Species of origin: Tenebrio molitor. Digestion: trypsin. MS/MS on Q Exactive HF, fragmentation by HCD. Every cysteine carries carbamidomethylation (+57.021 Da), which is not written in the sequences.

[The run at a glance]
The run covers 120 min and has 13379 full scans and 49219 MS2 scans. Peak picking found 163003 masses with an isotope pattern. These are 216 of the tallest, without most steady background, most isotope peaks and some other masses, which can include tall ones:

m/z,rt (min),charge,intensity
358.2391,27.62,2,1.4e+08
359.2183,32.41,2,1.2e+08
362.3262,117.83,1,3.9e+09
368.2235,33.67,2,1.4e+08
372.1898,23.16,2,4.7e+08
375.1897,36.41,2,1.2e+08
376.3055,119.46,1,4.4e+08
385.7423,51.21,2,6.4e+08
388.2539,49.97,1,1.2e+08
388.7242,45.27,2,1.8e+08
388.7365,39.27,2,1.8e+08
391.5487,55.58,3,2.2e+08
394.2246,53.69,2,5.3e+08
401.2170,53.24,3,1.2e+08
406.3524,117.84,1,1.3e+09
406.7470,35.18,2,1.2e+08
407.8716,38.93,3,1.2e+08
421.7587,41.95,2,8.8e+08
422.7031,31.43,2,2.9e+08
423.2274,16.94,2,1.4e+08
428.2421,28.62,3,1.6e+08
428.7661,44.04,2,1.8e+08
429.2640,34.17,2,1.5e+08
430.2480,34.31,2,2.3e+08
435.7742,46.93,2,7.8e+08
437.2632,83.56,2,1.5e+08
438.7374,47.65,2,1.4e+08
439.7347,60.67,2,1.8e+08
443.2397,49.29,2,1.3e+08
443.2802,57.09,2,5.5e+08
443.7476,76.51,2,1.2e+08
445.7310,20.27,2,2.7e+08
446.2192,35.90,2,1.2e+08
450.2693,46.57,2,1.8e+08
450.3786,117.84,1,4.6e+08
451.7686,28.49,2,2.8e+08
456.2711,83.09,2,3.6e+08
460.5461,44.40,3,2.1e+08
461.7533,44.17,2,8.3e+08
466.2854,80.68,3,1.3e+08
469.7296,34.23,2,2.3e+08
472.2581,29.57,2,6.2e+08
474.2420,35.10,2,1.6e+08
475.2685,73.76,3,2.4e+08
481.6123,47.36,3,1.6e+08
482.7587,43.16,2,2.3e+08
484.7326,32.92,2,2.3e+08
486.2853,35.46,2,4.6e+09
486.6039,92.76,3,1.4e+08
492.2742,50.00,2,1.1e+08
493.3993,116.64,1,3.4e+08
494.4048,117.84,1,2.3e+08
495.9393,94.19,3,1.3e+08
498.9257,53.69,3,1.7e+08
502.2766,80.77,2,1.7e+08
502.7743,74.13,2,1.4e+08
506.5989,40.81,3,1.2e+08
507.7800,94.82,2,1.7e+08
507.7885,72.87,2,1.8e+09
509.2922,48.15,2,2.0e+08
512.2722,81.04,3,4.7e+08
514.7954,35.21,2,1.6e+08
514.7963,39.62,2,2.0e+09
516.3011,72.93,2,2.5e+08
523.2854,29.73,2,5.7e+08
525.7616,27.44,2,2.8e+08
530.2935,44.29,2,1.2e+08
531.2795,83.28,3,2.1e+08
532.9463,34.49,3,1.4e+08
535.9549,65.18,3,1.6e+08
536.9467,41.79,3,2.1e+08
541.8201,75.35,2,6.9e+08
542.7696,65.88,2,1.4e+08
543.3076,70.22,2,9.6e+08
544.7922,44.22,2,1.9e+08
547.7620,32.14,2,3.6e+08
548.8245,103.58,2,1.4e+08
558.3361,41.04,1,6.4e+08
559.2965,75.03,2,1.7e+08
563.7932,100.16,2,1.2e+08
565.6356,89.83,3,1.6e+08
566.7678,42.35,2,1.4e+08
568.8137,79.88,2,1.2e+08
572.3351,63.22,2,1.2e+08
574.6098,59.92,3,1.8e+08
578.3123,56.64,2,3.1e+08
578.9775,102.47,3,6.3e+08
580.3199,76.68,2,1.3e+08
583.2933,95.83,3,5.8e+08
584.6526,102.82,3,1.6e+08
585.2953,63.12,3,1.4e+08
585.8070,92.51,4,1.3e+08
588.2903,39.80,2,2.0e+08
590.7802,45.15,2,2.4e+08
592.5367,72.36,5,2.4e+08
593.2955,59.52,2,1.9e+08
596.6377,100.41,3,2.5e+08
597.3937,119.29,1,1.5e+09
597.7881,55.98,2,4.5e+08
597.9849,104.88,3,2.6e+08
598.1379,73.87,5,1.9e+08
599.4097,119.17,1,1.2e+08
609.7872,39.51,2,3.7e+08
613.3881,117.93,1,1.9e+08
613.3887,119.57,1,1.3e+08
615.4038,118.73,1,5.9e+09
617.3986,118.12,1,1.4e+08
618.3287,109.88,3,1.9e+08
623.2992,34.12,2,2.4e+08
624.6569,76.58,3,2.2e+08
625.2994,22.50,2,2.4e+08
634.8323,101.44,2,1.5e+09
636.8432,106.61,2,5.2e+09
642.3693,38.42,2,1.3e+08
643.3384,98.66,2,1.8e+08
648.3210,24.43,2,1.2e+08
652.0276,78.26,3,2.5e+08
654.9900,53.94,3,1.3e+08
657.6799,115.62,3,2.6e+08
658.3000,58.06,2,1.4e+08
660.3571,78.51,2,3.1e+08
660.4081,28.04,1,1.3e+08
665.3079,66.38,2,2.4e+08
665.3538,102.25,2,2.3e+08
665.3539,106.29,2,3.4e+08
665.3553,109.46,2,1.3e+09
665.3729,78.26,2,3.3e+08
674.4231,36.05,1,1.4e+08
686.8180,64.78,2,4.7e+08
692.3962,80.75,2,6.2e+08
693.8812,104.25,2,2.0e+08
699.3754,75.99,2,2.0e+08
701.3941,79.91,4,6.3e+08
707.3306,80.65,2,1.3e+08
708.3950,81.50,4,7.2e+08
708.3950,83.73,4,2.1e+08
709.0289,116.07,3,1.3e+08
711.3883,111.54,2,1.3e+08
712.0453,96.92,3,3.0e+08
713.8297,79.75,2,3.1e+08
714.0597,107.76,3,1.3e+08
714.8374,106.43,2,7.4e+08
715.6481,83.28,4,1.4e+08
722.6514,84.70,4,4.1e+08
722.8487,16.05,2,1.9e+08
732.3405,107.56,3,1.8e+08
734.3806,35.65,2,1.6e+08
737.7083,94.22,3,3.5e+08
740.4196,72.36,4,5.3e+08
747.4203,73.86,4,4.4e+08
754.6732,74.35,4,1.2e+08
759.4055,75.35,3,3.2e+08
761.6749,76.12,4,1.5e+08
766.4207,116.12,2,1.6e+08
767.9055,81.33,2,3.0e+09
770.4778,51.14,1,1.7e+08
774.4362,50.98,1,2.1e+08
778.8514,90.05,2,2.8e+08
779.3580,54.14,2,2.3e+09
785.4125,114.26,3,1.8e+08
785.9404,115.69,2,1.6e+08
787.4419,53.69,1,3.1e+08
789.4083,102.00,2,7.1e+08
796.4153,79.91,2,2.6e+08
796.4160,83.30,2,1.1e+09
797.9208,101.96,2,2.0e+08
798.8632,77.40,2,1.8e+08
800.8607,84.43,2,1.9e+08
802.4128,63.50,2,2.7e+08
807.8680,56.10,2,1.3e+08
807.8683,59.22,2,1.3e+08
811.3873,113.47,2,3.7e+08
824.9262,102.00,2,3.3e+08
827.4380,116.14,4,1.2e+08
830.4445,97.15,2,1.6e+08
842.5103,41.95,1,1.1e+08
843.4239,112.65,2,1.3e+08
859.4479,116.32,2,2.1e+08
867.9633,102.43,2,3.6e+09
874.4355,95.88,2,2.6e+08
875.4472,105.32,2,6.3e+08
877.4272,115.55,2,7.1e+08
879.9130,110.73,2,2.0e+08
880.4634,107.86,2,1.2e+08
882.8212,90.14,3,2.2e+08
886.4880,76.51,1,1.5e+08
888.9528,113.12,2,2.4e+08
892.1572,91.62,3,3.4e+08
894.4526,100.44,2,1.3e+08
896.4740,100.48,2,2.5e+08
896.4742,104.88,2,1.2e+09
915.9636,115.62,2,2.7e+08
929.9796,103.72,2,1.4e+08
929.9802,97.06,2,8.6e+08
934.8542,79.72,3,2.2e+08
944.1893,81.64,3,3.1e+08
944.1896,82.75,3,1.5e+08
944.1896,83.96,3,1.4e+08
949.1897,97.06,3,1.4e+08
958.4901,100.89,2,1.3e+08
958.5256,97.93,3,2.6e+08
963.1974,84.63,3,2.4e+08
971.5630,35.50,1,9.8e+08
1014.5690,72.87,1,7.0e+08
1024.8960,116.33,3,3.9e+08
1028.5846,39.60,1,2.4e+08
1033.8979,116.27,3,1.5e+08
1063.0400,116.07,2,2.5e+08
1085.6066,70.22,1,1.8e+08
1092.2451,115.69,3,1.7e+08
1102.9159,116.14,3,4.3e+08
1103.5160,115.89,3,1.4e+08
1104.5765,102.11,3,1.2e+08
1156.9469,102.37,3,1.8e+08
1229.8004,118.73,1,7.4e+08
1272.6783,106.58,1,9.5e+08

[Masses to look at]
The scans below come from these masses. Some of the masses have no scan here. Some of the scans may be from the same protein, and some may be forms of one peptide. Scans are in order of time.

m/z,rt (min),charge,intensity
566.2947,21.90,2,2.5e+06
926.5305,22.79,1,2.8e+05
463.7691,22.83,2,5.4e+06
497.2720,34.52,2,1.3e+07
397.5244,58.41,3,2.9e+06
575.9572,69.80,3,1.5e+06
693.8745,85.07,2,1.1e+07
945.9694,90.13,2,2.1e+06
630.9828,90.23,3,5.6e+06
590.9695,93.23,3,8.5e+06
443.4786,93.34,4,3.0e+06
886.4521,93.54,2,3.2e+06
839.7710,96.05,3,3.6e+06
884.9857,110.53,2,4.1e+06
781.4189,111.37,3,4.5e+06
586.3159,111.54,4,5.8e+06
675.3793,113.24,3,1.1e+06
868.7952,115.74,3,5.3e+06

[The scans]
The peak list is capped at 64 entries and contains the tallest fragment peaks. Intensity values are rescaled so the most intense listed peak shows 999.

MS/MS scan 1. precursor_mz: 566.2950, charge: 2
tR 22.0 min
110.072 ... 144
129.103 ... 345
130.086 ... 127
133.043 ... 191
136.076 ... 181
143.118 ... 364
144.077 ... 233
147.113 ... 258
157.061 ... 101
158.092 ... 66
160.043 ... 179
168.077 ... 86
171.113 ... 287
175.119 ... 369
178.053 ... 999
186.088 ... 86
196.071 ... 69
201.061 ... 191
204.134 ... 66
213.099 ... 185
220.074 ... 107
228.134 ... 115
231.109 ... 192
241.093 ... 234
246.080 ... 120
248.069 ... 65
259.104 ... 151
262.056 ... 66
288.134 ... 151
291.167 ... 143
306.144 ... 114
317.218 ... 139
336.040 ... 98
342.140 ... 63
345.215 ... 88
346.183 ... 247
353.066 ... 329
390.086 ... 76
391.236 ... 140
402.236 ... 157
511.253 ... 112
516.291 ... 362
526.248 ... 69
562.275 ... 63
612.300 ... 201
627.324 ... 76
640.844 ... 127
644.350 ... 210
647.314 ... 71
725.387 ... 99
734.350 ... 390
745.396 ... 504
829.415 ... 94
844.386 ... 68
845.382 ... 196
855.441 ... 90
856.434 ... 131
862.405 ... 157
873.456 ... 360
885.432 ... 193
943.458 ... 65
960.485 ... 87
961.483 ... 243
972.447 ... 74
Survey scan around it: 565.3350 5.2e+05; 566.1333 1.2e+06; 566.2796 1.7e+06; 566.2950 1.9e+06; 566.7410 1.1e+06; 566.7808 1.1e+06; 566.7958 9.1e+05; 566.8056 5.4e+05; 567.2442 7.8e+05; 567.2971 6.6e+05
Marked peaks: 147.113 y1, 345.215 y3, 402.236 y4, 647.314 y6, 734.350 y7, 862.405 y8, 961.483 y9, 171.113 b2, 129.103 y1-H2O, 130.086 y1-NH3, 844.386 y8-H2O, 845.382 y8-NH3, 943.458 y9-H2O, 143.118 a2
Leading candidate: AVVQSNMGPTK 99%
Protein: RRM domain-containing protein (GEV33_003117, A0A8J6HRY7)
Looks chimeric with: CSCLTGYSGK/2 at m/z 566.74, with 204.134 y2, 248.069 b2, 291.167 y3, 511.253 y5, 612.300 y6, 725.387 y7, 972.447 y9

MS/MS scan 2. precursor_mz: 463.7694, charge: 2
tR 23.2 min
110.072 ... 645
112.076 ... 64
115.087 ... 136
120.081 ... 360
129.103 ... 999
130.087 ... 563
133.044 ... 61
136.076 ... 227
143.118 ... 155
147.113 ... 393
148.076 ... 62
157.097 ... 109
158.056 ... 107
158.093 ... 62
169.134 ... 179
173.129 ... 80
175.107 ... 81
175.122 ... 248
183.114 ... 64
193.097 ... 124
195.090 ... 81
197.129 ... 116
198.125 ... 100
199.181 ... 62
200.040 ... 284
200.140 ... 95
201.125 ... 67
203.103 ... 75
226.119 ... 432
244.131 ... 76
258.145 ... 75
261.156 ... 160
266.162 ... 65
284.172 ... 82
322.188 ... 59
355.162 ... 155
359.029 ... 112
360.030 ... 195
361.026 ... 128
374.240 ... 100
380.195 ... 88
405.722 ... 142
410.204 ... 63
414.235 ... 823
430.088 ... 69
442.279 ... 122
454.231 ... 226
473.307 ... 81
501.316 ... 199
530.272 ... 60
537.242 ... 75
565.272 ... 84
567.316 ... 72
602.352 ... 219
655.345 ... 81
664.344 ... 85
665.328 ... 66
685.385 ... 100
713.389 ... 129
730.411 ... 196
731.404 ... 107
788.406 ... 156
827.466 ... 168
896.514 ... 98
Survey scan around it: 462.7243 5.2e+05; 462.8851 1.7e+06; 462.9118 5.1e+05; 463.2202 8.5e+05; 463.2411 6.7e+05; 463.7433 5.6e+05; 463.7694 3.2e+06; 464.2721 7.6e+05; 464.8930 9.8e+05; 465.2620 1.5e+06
Marked peaks: 147.113 y1, 261.156 y2, 374.240 y3, 473.307 y4, 602.352 y5, 730.411 y6, 827.466 y7, 414.235 y7++, 197.129 b2, 454.231 b4, 129.103 y1-H2O, 130.087 y1-NH3, 244.131 y2-NH3, 713.389 y6-NH3, 405.722 y7-NH3++, 169.134 a2, 355.162 internal PQE, 567.316 internal PQEVL
Leading candidate: VPQEVLNK 99%
Protein: Selenide, water dikinase (GEV33_007079, A0A8J6HJZ6)

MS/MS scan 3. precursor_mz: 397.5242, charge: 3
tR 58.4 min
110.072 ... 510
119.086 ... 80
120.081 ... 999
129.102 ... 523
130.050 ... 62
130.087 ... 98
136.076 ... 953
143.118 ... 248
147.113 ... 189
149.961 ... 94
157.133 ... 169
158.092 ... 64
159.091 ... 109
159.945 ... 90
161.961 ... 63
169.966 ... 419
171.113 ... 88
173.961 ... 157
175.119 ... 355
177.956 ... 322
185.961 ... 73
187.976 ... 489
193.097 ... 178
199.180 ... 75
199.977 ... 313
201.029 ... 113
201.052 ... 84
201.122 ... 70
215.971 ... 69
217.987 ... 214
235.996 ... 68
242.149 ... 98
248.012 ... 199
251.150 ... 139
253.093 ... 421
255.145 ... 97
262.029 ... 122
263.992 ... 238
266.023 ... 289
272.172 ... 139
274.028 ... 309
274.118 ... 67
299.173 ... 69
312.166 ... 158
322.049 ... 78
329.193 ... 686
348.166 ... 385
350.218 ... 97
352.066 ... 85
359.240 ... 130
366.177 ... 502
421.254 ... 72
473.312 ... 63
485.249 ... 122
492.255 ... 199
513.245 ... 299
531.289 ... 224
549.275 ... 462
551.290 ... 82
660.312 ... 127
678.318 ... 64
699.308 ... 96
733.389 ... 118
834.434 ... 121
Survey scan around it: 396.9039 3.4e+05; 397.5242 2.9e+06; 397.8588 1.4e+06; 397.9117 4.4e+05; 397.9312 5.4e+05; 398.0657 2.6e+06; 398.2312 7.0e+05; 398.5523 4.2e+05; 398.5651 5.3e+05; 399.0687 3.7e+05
Marked peaks: 175.119 y1, 272.172 y2, 329.193 y3, 492.255 y4, 549.275 y5, 678.318 y6, 253.093 b2, 366.177 b3, 513.245 b4, 699.308 b6, 158.092 y1-NH3, 255.145 y2-NH3, 312.166 y3-NH3, 660.312 y6-H2O, 348.166 b3-H2O, 485.249 a4, 110.072 H immonium, 120.081 F immonium, 136.076 Y immonium
Leading candidate: HDLFEGYGPR 99%
Protein: RRM domain-containing protein (GEV33_003117, A0A8J6HRY7)

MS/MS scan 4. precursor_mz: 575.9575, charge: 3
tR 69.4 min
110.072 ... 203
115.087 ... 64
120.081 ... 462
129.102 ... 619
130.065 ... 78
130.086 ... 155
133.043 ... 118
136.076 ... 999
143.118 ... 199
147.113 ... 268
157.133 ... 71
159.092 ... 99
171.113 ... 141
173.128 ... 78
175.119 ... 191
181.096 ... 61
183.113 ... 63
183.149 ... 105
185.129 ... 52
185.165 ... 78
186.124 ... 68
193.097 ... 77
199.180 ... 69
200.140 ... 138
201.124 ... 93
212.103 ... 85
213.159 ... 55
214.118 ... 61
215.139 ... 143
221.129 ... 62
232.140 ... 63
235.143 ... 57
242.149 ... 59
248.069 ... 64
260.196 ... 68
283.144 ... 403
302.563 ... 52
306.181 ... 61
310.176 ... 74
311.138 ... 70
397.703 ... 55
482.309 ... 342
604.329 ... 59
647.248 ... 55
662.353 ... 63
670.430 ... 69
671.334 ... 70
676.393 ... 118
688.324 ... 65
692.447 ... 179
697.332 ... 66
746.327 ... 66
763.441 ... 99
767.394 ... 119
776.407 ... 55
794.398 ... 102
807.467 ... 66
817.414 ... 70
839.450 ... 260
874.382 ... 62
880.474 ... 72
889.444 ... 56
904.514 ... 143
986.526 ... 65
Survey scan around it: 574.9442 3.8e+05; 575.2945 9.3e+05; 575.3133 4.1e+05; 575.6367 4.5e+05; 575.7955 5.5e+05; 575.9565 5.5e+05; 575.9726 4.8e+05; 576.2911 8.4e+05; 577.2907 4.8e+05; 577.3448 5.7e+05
Marked peaks: 175.119 y1, 482.309 y4, 692.447 y6, 248.069 b2, 647.248 b5, 746.327 b6, 874.382 b7, 110.072 H immonium, 133.043 C(cam) immonium, 136.076 Y immonium
Leading candidate: SCVHYVQCPLPPLR 99%
Protein: Uncharacterized protein (GEV33_009955, A0A8J6HDU3)

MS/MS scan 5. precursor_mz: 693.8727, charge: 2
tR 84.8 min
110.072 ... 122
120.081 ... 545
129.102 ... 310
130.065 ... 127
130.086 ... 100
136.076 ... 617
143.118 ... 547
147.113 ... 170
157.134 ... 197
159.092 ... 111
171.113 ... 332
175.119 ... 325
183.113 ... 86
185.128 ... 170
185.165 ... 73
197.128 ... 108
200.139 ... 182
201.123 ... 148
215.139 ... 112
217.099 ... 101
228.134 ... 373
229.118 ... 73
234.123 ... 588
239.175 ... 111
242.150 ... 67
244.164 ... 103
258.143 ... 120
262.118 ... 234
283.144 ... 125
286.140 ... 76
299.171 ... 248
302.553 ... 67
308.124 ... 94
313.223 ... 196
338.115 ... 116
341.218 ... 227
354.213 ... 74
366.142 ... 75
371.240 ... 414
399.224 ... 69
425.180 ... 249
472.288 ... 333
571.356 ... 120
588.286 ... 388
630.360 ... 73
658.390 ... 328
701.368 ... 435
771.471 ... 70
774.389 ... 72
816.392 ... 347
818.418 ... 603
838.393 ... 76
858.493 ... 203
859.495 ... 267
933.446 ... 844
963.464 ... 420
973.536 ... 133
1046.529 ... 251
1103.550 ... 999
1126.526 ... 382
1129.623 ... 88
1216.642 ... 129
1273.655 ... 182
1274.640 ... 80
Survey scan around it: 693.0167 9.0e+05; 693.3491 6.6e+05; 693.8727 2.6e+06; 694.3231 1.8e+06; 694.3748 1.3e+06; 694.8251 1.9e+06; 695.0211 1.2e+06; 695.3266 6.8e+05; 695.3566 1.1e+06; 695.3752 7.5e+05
Marked peaks: 175.119 y1, 371.240 y3, 472.288 y4, 571.356 y5, 658.390 y6, 818.418 y7, 933.446 y8, 1046.529 y9, 1103.550 y10, 1216.642 y11, 1273.655 y12, 171.113 b2, 341.218 b4, 816.392 b8, 354.213 y3-NH3, 143.118 a2, 313.223 a4, 183.113 internal VT-H2O, 197.128 internal PV, 201.123 internal VT, 228.134 internal GIG, 229.118 internal LD, 286.140 internal GLD, 399.224 internal IGLD
Leading candidate: IGIGLDCSVTPVR 99%
Protein: Selenide, water dikinase (GEV33_007079, A0A8J6HJZ6)

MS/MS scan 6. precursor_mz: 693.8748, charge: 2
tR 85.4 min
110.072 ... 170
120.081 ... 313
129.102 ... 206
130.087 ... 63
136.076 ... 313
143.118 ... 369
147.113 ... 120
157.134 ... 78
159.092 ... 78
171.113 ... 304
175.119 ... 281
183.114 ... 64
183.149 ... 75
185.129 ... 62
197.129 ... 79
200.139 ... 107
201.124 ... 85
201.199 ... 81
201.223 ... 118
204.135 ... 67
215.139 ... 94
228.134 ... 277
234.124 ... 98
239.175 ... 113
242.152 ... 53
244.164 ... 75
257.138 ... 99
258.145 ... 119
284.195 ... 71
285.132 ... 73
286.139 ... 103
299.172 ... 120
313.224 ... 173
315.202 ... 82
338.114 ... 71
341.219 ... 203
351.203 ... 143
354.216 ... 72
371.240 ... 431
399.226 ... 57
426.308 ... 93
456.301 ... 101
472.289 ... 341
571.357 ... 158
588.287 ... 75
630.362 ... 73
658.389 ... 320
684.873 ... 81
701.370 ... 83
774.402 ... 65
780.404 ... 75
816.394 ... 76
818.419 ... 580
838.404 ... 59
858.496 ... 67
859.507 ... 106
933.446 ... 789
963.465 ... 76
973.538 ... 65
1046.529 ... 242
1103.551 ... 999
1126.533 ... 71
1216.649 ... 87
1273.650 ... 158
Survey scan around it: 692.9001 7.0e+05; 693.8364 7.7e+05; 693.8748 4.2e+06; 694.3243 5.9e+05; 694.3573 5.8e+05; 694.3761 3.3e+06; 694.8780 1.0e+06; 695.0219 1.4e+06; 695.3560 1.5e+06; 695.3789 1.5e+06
The same precursor as scan 5. Shared peaks include that scan's y4, y5, y6, y7, y8, y9, y10 and y12.
Marked peaks: 175.119 y1, 371.240 y3, 472.289 y4, 571.357 y5, 658.389 y6, 818.419 y7, 933.446 y8, 1046.529 y9, 1103.551 y10, 1273.650 y12, 171.113 b2, 284.195 b3, 341.219 b4, 816.394 b8, 354.216 y3-NH3, 143.118 a2, 313.224 a4, 684.873 precursor-H2O++, 183.114 internal VT-H2O, 197.129 internal PV, 201.124 internal VT, 228.134 internal GIG, 286.139 internal GLD, 399.226 internal IGLD
Leading candidate: IGIGLDCSVTPVR 99%
Protein: Selenide, water dikinase (GEV33_007079, A0A8J6HJZ6)

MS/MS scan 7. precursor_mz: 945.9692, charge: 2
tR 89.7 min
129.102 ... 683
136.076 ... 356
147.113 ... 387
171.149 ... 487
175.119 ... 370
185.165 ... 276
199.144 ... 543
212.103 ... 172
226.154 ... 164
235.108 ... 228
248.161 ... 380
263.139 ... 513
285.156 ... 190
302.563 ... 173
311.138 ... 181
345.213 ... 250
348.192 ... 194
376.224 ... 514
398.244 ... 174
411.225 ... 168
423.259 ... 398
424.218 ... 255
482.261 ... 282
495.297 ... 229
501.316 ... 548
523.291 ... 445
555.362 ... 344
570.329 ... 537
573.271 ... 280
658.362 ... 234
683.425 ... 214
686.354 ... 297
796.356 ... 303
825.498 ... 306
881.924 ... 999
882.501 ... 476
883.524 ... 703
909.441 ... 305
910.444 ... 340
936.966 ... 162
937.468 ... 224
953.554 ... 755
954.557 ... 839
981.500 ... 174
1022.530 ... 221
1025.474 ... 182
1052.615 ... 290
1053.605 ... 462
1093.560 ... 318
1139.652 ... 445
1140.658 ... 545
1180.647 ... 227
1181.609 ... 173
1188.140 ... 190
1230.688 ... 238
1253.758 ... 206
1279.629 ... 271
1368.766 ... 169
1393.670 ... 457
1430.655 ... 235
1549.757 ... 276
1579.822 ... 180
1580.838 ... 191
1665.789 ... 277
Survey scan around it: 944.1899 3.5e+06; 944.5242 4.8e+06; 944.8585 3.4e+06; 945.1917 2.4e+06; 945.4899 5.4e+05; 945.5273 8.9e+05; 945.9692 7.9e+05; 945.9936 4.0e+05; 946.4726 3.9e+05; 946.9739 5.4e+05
Marked peaks: 147.113 y1, 248.161 y2, 411.225 y3, 482.261 y4, 910.444 y8, 1025.474 y9, 1665.789 y15, 881.924 y16++, 226.154 b2, 495.297 b5, 129.102 y1-H2O, 936.966 precursor-H2O++, 136.076 Y immonium, 937.468 precursor-H2O++ isotope
Leading candidate: KPPTAEELDAELDAYTK 99%
Protein: RRM domain-containing protein (GEV33_003117, A0A8J6HRY7)

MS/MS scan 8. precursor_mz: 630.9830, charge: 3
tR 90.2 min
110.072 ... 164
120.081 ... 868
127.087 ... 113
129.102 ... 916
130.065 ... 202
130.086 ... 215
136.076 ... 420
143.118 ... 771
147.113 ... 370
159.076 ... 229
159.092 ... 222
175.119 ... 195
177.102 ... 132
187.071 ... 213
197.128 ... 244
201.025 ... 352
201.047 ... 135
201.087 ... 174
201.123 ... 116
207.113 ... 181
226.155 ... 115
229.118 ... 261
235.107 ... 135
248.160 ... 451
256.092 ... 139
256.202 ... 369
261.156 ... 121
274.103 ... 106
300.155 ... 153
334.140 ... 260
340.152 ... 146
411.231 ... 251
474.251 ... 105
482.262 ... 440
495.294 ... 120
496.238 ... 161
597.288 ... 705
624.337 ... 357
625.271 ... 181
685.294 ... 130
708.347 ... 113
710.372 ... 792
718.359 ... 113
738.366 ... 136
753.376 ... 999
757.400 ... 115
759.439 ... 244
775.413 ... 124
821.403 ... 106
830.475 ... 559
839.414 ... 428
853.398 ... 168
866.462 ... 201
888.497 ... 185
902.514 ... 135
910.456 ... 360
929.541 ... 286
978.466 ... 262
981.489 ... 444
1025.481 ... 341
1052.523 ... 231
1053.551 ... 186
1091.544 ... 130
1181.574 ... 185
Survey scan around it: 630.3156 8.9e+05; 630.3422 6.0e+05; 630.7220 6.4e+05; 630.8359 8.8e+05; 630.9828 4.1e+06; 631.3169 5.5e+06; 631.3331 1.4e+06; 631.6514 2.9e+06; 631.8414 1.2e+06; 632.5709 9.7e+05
The same neutral mass as scan 7, in a different charge state and at about the same time. Shared peaks include scan 7's b2, b5, y1, y2, y4, y8 and y9.
Marked peaks: 147.113 y1, 248.160 y2, 482.262 y4, 597.288 y5, 710.372 y6, 839.414 y7, 910.456 y8, 1025.481 y9, 226.155 b2, 495.294 b5, 624.337 b6, 753.376 b7, 866.462 b8, 981.489 b9, 1052.523 b10, 1181.574 b11, 129.102 y1-H2O, 130.086 y1-NH3, 821.403 y7-H2O, 159.076 internal DA-CO, 187.071 internal DA, 201.087 internal AE, 201.123 internal LD-CO, 207.113 internal AY-CO, 229.118 internal LD, 235.107 internal AY, 300.155 internal LDA, 496.238 internal PPTAE, 136.076 Y immonium
Leading candidate: KPPTAEELDAELDAYTK 99%
Protein: RRM domain-containing protein (GEV33_003117, A0A8J6HRY7)

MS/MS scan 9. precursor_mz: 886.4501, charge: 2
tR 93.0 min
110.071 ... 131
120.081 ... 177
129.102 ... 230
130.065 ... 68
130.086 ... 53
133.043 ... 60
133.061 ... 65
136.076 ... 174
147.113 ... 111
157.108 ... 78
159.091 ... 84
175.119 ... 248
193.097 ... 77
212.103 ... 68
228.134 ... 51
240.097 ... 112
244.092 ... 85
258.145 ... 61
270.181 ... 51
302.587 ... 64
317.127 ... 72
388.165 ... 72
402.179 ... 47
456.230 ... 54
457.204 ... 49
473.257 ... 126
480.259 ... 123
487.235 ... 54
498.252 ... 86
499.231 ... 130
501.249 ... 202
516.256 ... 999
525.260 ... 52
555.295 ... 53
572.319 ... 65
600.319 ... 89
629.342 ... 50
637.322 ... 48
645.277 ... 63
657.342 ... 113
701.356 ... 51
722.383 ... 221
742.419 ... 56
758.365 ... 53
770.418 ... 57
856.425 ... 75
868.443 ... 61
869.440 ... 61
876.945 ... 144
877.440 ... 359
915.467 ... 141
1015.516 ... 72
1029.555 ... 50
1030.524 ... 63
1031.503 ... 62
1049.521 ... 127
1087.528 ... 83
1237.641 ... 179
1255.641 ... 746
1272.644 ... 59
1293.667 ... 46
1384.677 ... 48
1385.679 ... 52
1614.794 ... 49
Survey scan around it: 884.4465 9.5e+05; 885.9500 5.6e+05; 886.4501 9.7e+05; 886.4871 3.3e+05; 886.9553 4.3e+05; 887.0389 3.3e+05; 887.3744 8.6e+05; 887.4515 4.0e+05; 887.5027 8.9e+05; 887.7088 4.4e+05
Marked peaks: 175.119 y1, 480.259 y4, 722.383 y6, 1255.641 y11, 1614.794 y14, 516.256 b4, 1049.521 b9, 525.260 b9++, 157.108 y1-H2O, 1237.641 y11-H2O, 498.252 b4-H2O, 499.231 b4-NH3, 1031.503 b9-H2O, 637.322 b11-H2O++, 876.945 precursor-H2O++, 877.440 precursor-NH3++, 110.071 H immonium, 120.081 F immonium
Leading candidate: RPFDPLAHDLEASFR as its M+1 isotope 80%
Protein: Selenide, water dikinase (GEV33_007079, A0A8J6HJZ6), if the peptide is right

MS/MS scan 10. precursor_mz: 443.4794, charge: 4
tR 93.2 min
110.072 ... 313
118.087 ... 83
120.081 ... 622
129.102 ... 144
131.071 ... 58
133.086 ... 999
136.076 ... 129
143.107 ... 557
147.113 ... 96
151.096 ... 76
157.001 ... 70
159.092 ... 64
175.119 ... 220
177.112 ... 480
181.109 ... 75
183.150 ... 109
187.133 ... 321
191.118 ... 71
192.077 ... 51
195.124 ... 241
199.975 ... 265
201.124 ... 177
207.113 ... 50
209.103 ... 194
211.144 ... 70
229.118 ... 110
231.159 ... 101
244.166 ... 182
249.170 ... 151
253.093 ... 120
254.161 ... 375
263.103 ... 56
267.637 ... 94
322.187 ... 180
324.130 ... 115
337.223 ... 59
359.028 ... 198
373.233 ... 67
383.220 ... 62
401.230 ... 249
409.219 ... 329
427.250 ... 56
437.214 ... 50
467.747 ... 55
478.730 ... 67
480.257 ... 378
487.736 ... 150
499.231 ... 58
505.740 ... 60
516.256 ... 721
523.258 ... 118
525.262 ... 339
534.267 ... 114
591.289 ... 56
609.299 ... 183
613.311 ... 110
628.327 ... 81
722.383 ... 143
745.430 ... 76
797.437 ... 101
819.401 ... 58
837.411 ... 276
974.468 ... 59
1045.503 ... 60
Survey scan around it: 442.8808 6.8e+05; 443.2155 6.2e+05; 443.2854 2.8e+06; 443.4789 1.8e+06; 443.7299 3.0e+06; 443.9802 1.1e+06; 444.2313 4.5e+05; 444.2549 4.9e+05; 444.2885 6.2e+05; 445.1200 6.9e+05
Marked peaks: 175.119 y1, 322.187 y2, 409.219 y3, 480.257 y4, 609.299 y5, 722.383 y6, 837.411 y7, 974.468 y8, 487.736 y8++, 1045.503 y9, 523.258 y9++, 628.327 y11++, 254.161 b2, 401.230 b3, 516.256 b4, 613.311 b5, 797.437 b7, 467.747 b8++, 525.262 b9++, 591.289 y5-H2O, 819.401 y7-H2O, 478.730 y8-H2O++, 383.220 b3-H2O, 499.231 b4-NH3, 373.233 a3, 181.109 internal AH-CO, 183.150 internal PL-CO, 201.124 internal DL-CO, 209.103 internal AH, 211.144 internal PL, 229.118 internal DL, 253.093 internal HD, 263.103 internal FD, 324.130 internal AHD, 437.214 internal LAHD, 534.267 internal PLAHD, 110.072 H immonium, 120.081 F immonium
Leading candidate: RPFDPLAHDLEASFR 99%
Protein: Selenide, water dikinase (GEV33_007079, A0A8J6HJZ6)

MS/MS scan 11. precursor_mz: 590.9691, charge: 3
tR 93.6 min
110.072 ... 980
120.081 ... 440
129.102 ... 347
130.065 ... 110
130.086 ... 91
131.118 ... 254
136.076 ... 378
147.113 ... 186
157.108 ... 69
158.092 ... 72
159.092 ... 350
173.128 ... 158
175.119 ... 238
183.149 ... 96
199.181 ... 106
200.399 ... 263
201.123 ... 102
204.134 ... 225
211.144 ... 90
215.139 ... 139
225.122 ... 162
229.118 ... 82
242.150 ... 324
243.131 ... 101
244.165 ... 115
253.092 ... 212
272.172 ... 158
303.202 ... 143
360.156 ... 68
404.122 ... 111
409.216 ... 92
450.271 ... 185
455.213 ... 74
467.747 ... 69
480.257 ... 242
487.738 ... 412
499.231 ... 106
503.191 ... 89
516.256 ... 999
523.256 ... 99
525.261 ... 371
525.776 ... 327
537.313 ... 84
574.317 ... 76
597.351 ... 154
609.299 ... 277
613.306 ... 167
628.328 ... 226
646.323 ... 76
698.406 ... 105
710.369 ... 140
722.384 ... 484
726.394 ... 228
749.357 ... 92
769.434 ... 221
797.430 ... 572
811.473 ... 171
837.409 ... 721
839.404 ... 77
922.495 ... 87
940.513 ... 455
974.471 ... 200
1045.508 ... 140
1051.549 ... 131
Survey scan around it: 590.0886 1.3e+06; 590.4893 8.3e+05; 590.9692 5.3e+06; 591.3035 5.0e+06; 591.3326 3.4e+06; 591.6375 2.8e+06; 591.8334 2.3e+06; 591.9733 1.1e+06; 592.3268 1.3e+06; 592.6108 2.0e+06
The same neutral mass as scan 10, at another charge and at about the same time. Shared peaks include that scan's y5, y6, y7, y8, y8++, y9, y9++ and y11++.
Marked peaks: 175.119 y1, 409.216 y3, 480.257 y4, 609.299 y5, 722.384 y6, 837.409 y7, 974.471 y8, 487.738 y8++, 1045.508 y9, 523.256 y9++, 628.328 y11++, 516.256 b4, 613.306 b5, 726.394 b6, 797.430 b7, 467.747 b8++, 525.261 b9++, 646.323 b11++, 157.108 y1-H2O, 158.092 y1-NH3, 499.231 b4-NH3, 769.434 a7, 183.149 internal PL-CO, 201.123 internal DL-CO, 211.144 internal PL, 229.118 internal DL, 253.092 internal HD, 360.156 internal PFD, 110.072 H immonium, 120.081 F immonium
Leading candidate: RPFDPLAHDLEASFR 99%
Protein: Selenide, water dikinase (GEV33_007079, A0A8J6HJZ6)

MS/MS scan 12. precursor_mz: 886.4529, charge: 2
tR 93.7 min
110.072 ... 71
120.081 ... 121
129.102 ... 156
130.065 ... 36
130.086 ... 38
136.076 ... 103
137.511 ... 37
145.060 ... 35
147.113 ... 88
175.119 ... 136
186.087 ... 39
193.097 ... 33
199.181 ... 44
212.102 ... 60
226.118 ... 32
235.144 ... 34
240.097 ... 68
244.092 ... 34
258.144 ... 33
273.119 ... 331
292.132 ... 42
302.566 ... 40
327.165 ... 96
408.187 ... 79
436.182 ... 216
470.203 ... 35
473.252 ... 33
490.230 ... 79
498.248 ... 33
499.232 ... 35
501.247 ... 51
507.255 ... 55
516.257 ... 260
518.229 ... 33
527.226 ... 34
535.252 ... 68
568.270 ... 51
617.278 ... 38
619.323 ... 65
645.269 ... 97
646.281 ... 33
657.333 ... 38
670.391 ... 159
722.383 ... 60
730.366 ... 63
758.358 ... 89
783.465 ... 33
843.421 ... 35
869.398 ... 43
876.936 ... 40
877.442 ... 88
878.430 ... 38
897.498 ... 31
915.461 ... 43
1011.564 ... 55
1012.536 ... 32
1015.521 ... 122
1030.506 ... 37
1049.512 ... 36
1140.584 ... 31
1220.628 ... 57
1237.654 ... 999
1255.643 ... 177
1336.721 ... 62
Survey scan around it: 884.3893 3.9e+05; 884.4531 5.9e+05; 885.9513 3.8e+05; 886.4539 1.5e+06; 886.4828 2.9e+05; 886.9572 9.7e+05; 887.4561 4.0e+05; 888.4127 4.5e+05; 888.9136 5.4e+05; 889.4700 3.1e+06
Marked peaks: 175.119 y1, 722.383 y6, 1255.643 y11, 516.257 b4, 1049.512 b9, 1140.584 y10-H2O, 619.323 y11-H2O++, 498.248 b4-H2O, 499.232 b4-NH3, 876.936 precursor-H2O++, 877.442 precursor-NH3++, 110.072 H immonium, 120.081 F immonium
Leading candidate: RPFDPLAHDLEASFR as its M+1 isotope 30%
Protein: Selenide, water dikinase (GEV33_007079, A0A8J6HJZ6), if the peptide is right

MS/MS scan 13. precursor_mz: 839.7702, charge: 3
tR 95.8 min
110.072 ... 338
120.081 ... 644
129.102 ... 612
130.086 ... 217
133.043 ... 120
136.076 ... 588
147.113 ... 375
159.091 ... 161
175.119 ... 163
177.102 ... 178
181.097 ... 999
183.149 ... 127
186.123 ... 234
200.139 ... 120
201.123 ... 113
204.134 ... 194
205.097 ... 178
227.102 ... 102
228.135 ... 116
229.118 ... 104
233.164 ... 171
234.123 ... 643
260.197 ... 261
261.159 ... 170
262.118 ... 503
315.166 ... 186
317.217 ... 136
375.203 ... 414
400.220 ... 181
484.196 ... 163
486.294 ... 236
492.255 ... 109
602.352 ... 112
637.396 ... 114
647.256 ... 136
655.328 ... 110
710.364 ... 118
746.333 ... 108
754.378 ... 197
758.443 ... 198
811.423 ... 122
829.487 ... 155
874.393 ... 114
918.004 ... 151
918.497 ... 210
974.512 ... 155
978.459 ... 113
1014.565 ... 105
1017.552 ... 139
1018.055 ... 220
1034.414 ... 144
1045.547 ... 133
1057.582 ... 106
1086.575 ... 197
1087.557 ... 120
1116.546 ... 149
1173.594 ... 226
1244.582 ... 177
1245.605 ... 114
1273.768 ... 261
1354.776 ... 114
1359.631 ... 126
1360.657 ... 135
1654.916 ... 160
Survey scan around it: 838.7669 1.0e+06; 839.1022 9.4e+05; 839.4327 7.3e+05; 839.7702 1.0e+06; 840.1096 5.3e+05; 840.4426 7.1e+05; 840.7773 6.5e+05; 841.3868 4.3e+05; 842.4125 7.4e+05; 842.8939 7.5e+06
Relative to scan 4, the neutral mass is about 791.44 Da heavier. Shared peaks include scan 4's b5, b6 and b7. Moved by the same mass: scan 4's y4 to 1273.768 (y11 here).
Marked peaks: 147.113 y1, 260.197 y2, 486.294 y4, 1273.768 y11, 637.396 y11++, 1017.552 y17++, 484.196 b4, 647.256 b5, 746.333 b6, 874.393 b7, 1034.414 b8, 129.102 y1-H2O, 130.086 y1-NH3, 110.072 H immonium, 133.043 C(cam) immonium, 136.076 Y immonium, 1018.055 y17++ isotope
Leading candidate: SCVHYVQCPLPPLRNPLPELK 90%
Protein: Uncharacterized protein (GEV33_009955, A0A8J6HDU3)

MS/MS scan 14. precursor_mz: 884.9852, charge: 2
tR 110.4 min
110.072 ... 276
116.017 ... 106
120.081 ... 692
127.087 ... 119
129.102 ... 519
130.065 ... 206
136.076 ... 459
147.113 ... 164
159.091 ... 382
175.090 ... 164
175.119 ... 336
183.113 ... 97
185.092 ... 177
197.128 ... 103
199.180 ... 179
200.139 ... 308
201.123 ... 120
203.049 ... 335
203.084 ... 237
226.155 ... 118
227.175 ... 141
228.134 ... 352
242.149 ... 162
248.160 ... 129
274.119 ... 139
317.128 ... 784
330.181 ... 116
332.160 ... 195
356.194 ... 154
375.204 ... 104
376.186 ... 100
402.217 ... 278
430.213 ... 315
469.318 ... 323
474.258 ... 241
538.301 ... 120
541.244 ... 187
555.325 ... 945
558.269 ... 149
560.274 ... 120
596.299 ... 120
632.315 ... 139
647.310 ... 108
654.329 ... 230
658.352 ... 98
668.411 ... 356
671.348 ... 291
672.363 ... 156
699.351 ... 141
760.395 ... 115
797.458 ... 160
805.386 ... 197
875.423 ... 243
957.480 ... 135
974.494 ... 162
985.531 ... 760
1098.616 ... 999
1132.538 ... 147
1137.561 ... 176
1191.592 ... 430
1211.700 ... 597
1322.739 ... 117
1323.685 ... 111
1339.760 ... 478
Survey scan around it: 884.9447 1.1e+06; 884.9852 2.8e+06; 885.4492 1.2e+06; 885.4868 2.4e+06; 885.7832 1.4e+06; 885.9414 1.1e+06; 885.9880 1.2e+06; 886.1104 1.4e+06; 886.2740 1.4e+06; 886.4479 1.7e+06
Marked peaks: 175.119 y1, 555.325 y5, 668.411 y6, 797.458 y7, 985.531 y9, 1098.616 y10, 1211.700 y11, 1339.760 y12, 203.084 b2, 317.128 b3, 430.213 b4, 558.269 b5, 671.348 b6, 538.301 y5-NH3, 1322.739 y12-NH3, 541.244 b5-NH3, 654.329 b6-NH3, 175.090 a2, 402.217 a4, 185.092 internal PS, 197.128 internal PV, 199.180 internal II-CO, 200.139 internal NI-CO, 227.175 internal II, 228.134 internal NI, 242.149 internal IQ, 356.194 internal NIQ
Leading candidate: AMNIQIITSEIPSPVR 99%
Protein: RRM domain-containing protein (GEV33_003117, A0A8J6HRY7)

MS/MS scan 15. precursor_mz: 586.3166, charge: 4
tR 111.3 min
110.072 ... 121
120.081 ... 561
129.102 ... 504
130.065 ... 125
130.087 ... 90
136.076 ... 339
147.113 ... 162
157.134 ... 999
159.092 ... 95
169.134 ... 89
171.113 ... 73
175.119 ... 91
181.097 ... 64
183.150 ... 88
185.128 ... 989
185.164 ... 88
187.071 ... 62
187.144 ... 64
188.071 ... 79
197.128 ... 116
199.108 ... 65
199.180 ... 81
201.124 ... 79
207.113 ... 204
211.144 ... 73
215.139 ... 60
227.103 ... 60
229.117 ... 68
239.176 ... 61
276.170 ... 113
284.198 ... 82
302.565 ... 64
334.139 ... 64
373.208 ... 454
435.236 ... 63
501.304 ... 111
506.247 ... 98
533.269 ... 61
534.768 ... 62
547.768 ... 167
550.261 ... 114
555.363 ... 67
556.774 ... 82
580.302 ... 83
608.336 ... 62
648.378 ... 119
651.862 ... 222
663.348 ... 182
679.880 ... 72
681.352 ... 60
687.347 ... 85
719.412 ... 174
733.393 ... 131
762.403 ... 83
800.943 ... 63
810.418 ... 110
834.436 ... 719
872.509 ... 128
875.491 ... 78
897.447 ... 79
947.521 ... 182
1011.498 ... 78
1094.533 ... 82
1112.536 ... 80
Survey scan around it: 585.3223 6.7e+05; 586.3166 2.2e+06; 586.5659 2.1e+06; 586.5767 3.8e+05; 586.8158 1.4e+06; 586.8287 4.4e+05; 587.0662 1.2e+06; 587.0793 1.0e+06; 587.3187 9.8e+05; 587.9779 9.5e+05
Marked peaks: 147.113 y1, 373.208 y3, 501.304 y4, 648.378 y5, 719.412 y6, 834.436 y7, 947.521 y8, 185.128 b2, 284.198 b3, 129.102 y1-H2O, 130.087 y1-NH3, 157.134 a2, 169.134 internal VP-CO, 171.113 internal PT-CO, 181.097 internal PT-H2O, 187.071 internal DA, 187.144 internal TI-CO, 197.128 internal VP, 199.108 internal PT, 201.124 internal TV, 215.139 internal TI, 227.103 internal PE, 229.117 internal DL, 276.170 internal FK, 334.139 internal DAF, 435.236 internal PTVH, 550.261 internal PTVHD, 663.348 internal PTVHDL, 110.072 H immonium, 120.081 F immonium
Leading candidate: ALVPTVHDLFSNTIDAFKPEK 90%
Protein: Uncharacterized protein (GEV33_009955, A0A8J6HDU3)

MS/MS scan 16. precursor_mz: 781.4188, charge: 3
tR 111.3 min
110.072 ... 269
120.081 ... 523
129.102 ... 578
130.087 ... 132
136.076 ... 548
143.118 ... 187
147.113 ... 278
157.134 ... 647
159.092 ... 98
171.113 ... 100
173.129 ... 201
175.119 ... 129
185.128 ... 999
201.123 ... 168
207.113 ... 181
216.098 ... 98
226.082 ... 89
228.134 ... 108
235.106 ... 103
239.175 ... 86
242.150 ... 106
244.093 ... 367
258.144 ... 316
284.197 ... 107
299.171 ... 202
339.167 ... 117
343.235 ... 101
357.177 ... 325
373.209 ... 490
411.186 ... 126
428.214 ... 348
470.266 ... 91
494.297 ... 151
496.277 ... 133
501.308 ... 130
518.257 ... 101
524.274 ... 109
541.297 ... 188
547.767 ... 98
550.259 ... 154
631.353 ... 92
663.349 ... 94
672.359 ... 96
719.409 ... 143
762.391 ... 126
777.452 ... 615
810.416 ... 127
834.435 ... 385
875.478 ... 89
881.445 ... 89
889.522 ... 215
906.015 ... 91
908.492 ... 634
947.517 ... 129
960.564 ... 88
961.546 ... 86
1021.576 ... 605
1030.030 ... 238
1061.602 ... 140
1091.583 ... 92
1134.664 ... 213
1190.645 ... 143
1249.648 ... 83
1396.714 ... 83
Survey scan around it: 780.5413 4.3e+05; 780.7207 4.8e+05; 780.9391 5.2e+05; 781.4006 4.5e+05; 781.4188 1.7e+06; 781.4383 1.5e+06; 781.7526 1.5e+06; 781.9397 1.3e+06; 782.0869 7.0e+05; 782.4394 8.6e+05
Same neutral mass as scan 15, at another charge and at about the same time. The peaks in common include scan 15's b2, b3, y1, y3, y4, y6, y7 and y8.
Marked peaks: 147.113 y1, 373.209 y3, 501.308 y4, 719.409 y6, 834.435 y7, 947.517 y8, 1249.648 y11, 1396.714 y12, 881.445 y15++, 1030.030 y18++, 185.128 b2, 284.197 b3, 129.102 y1-H2O, 130.087 y1-NH3, 258.144 y2-H2O, 242.150 y4-H2O++, 157.134 a2, 550.259 internal PTVHD, 663.349 internal PTVHDL, 110.072 H immonium, 120.081 F immonium
Leading candidate: ALVPTVHDLFSNTIDAFKPEK 99%
Protein: Uncharacterized protein (GEV33_009955, A0A8J6HDU3)

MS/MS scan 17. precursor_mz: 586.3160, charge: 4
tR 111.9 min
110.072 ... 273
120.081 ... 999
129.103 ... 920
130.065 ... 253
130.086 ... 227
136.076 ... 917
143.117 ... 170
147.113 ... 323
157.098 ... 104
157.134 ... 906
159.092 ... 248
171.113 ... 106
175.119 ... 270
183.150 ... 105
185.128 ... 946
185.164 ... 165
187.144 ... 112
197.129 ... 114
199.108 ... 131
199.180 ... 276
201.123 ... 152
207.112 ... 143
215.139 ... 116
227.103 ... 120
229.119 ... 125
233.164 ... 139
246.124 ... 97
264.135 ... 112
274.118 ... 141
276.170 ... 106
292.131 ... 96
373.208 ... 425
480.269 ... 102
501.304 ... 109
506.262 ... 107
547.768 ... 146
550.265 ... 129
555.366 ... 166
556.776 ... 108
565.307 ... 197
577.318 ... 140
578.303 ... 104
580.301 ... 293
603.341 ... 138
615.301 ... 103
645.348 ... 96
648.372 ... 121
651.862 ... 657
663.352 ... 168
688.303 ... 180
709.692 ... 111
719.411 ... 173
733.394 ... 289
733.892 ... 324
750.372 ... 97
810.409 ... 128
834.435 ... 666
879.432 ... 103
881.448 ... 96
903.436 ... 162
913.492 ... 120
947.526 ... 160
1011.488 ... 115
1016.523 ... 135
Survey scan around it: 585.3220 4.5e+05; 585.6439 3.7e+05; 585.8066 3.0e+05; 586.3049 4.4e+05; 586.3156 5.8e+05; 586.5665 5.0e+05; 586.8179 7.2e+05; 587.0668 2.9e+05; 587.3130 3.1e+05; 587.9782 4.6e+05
The same neutral mass as scan 16, at another charge. The peaks in common include scan 16's b2, y1, y3, y4, y6, y7, y8 and y15++.
Marked peaks: 147.113 y1, 373.208 y3, 501.304 y4, 648.372 y5, 719.411 y6, 834.435 y7, 947.526 y8, 881.448 y15++, 185.128 b2, 129.103 y1-H2O, 130.086 y1-NH3, 157.134 a2, 550.265 internal PTVHD, 110.072 H immonium, 120.081 F immonium
Leading candidate: ALVPTVHDLFSNTIDAFKPEK 90%
Protein: Uncharacterized protein (GEV33_009955, A0A8J6HDU3)

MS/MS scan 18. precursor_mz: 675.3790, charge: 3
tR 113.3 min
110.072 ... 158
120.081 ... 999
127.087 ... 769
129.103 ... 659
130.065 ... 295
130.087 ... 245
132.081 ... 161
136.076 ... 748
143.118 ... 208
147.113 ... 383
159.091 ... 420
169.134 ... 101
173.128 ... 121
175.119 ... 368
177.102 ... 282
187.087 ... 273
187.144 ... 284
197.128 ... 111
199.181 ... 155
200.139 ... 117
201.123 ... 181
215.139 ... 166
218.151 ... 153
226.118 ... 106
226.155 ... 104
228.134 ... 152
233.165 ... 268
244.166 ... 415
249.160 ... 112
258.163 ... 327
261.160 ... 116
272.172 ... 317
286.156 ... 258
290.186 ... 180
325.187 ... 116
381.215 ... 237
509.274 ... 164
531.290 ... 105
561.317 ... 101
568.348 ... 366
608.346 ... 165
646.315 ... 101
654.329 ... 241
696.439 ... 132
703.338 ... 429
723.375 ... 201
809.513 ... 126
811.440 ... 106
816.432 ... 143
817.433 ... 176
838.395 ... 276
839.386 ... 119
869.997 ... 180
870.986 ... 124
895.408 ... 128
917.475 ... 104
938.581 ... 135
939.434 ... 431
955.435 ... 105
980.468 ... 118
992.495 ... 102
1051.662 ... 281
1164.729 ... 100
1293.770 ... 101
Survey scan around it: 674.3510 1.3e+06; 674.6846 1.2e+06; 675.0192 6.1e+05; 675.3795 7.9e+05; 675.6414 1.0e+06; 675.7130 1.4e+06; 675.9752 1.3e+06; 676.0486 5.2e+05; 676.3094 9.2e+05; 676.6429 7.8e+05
Marked peaks: 147.113 y1, 244.166 y2, 568.348 y5, 696.439 y6, 809.513 y7, 938.581 y8, 1051.662 y9, 1164.729 y10, 1293.770 y11, 869.997 y16++, 286.156 b2, 129.103 y1-H2O, 130.087 y1-NH3, 226.155 y2-H2O, 258.163 a2, 325.187 internal PNL, 120.081 F immonium, 159.091 W immonium
Leading candidate: VWGPSGFEILELKPNLPK 99%
Protein: Uncharacterized protein (GEV33_009503, A0A8J6HEN8)

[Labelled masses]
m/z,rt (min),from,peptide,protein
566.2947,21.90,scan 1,AVVQSNMGPTK,RRM domain-containing protein (A0A8J6HRY7)
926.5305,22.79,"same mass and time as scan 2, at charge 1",VPQEVLNK,"Selenide, water dikinase (A0A8J6HJZ6)"
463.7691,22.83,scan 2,VPQEVLNK,"Selenide, water dikinase (A0A8J6HJZ6)"
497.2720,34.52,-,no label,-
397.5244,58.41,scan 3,HDLFEGYGPR,RRM domain-containing protein (A0A8J6HRY7)
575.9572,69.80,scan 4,SCVHYVQCPLPPLR,Uncharacterized protein (A0A8J6HDU3)
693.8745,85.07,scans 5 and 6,IGIGLDCSVTPVR,"Selenide, water dikinase (A0A8J6HJZ6)"
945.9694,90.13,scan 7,KPPTAEELDAELDAYTK,RRM domain-containing protein (A0A8J6HRY7)
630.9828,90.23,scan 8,KPPTAEELDAELDAYTK,RRM domain-containing protein (A0A8J6HRY7)
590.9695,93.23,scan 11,RPFDPLAHDLEASFR,"Selenide, water dikinase (A0A8J6HJZ6)"
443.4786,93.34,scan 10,RPFDPLAHDLEASFR,"Selenide, water dikinase (A0A8J6HJZ6)"
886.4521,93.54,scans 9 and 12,RPFDPLAHDLEASFR as its M+1 isotope (uncertain),"Selenide, water dikinase (A0A8J6HJZ6), if the peptide is right"
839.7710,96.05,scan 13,SCVHYVQCPLPPLRNPLPELK,Uncharacterized protein (A0A8J6HDU3)
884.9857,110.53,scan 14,AMNIQIITSEIPSPVR,RRM domain-containing protein (A0A8J6HRY7)
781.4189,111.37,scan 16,ALVPTVHDLFSNTIDAFKPEK,Uncharacterized protein (A0A8J6HDU3)
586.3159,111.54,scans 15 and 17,ALVPTVHDLFSNTIDAFKPEK,Uncharacterized protein (A0A8J6HDU3)
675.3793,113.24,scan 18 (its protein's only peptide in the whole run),VWGPSGFEILELKPNLPK,Uncharacterized protein (A0A8J6HEN8) (rests on one peptide)
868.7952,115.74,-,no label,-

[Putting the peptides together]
- Scans 1, 3, 7, 8 and 14: 4 peptides of RRM domain-containing protein (GEV33_003117, A0A8J6HRY7). These scans cover residues 71-80, 87-97, 165-180 and 217-233 of its 236 residues.
- Scans 2, 5, 6, 10 and 11: 3 peptides of Selenide, water dikinase (GEV33_007079, A0A8J6HJZ6). These scans cover residues 32-46, 60-67 and 95-107 of its 407 residues. Scans 9 and 12 may belong here too.
- Scans 4, 13, 15, 16 and 17: 3 peptides of Uncharacterized protein (GEV33_009955, A0A8J6HDU3). These scans cover residues 212-253 of its 407 residues.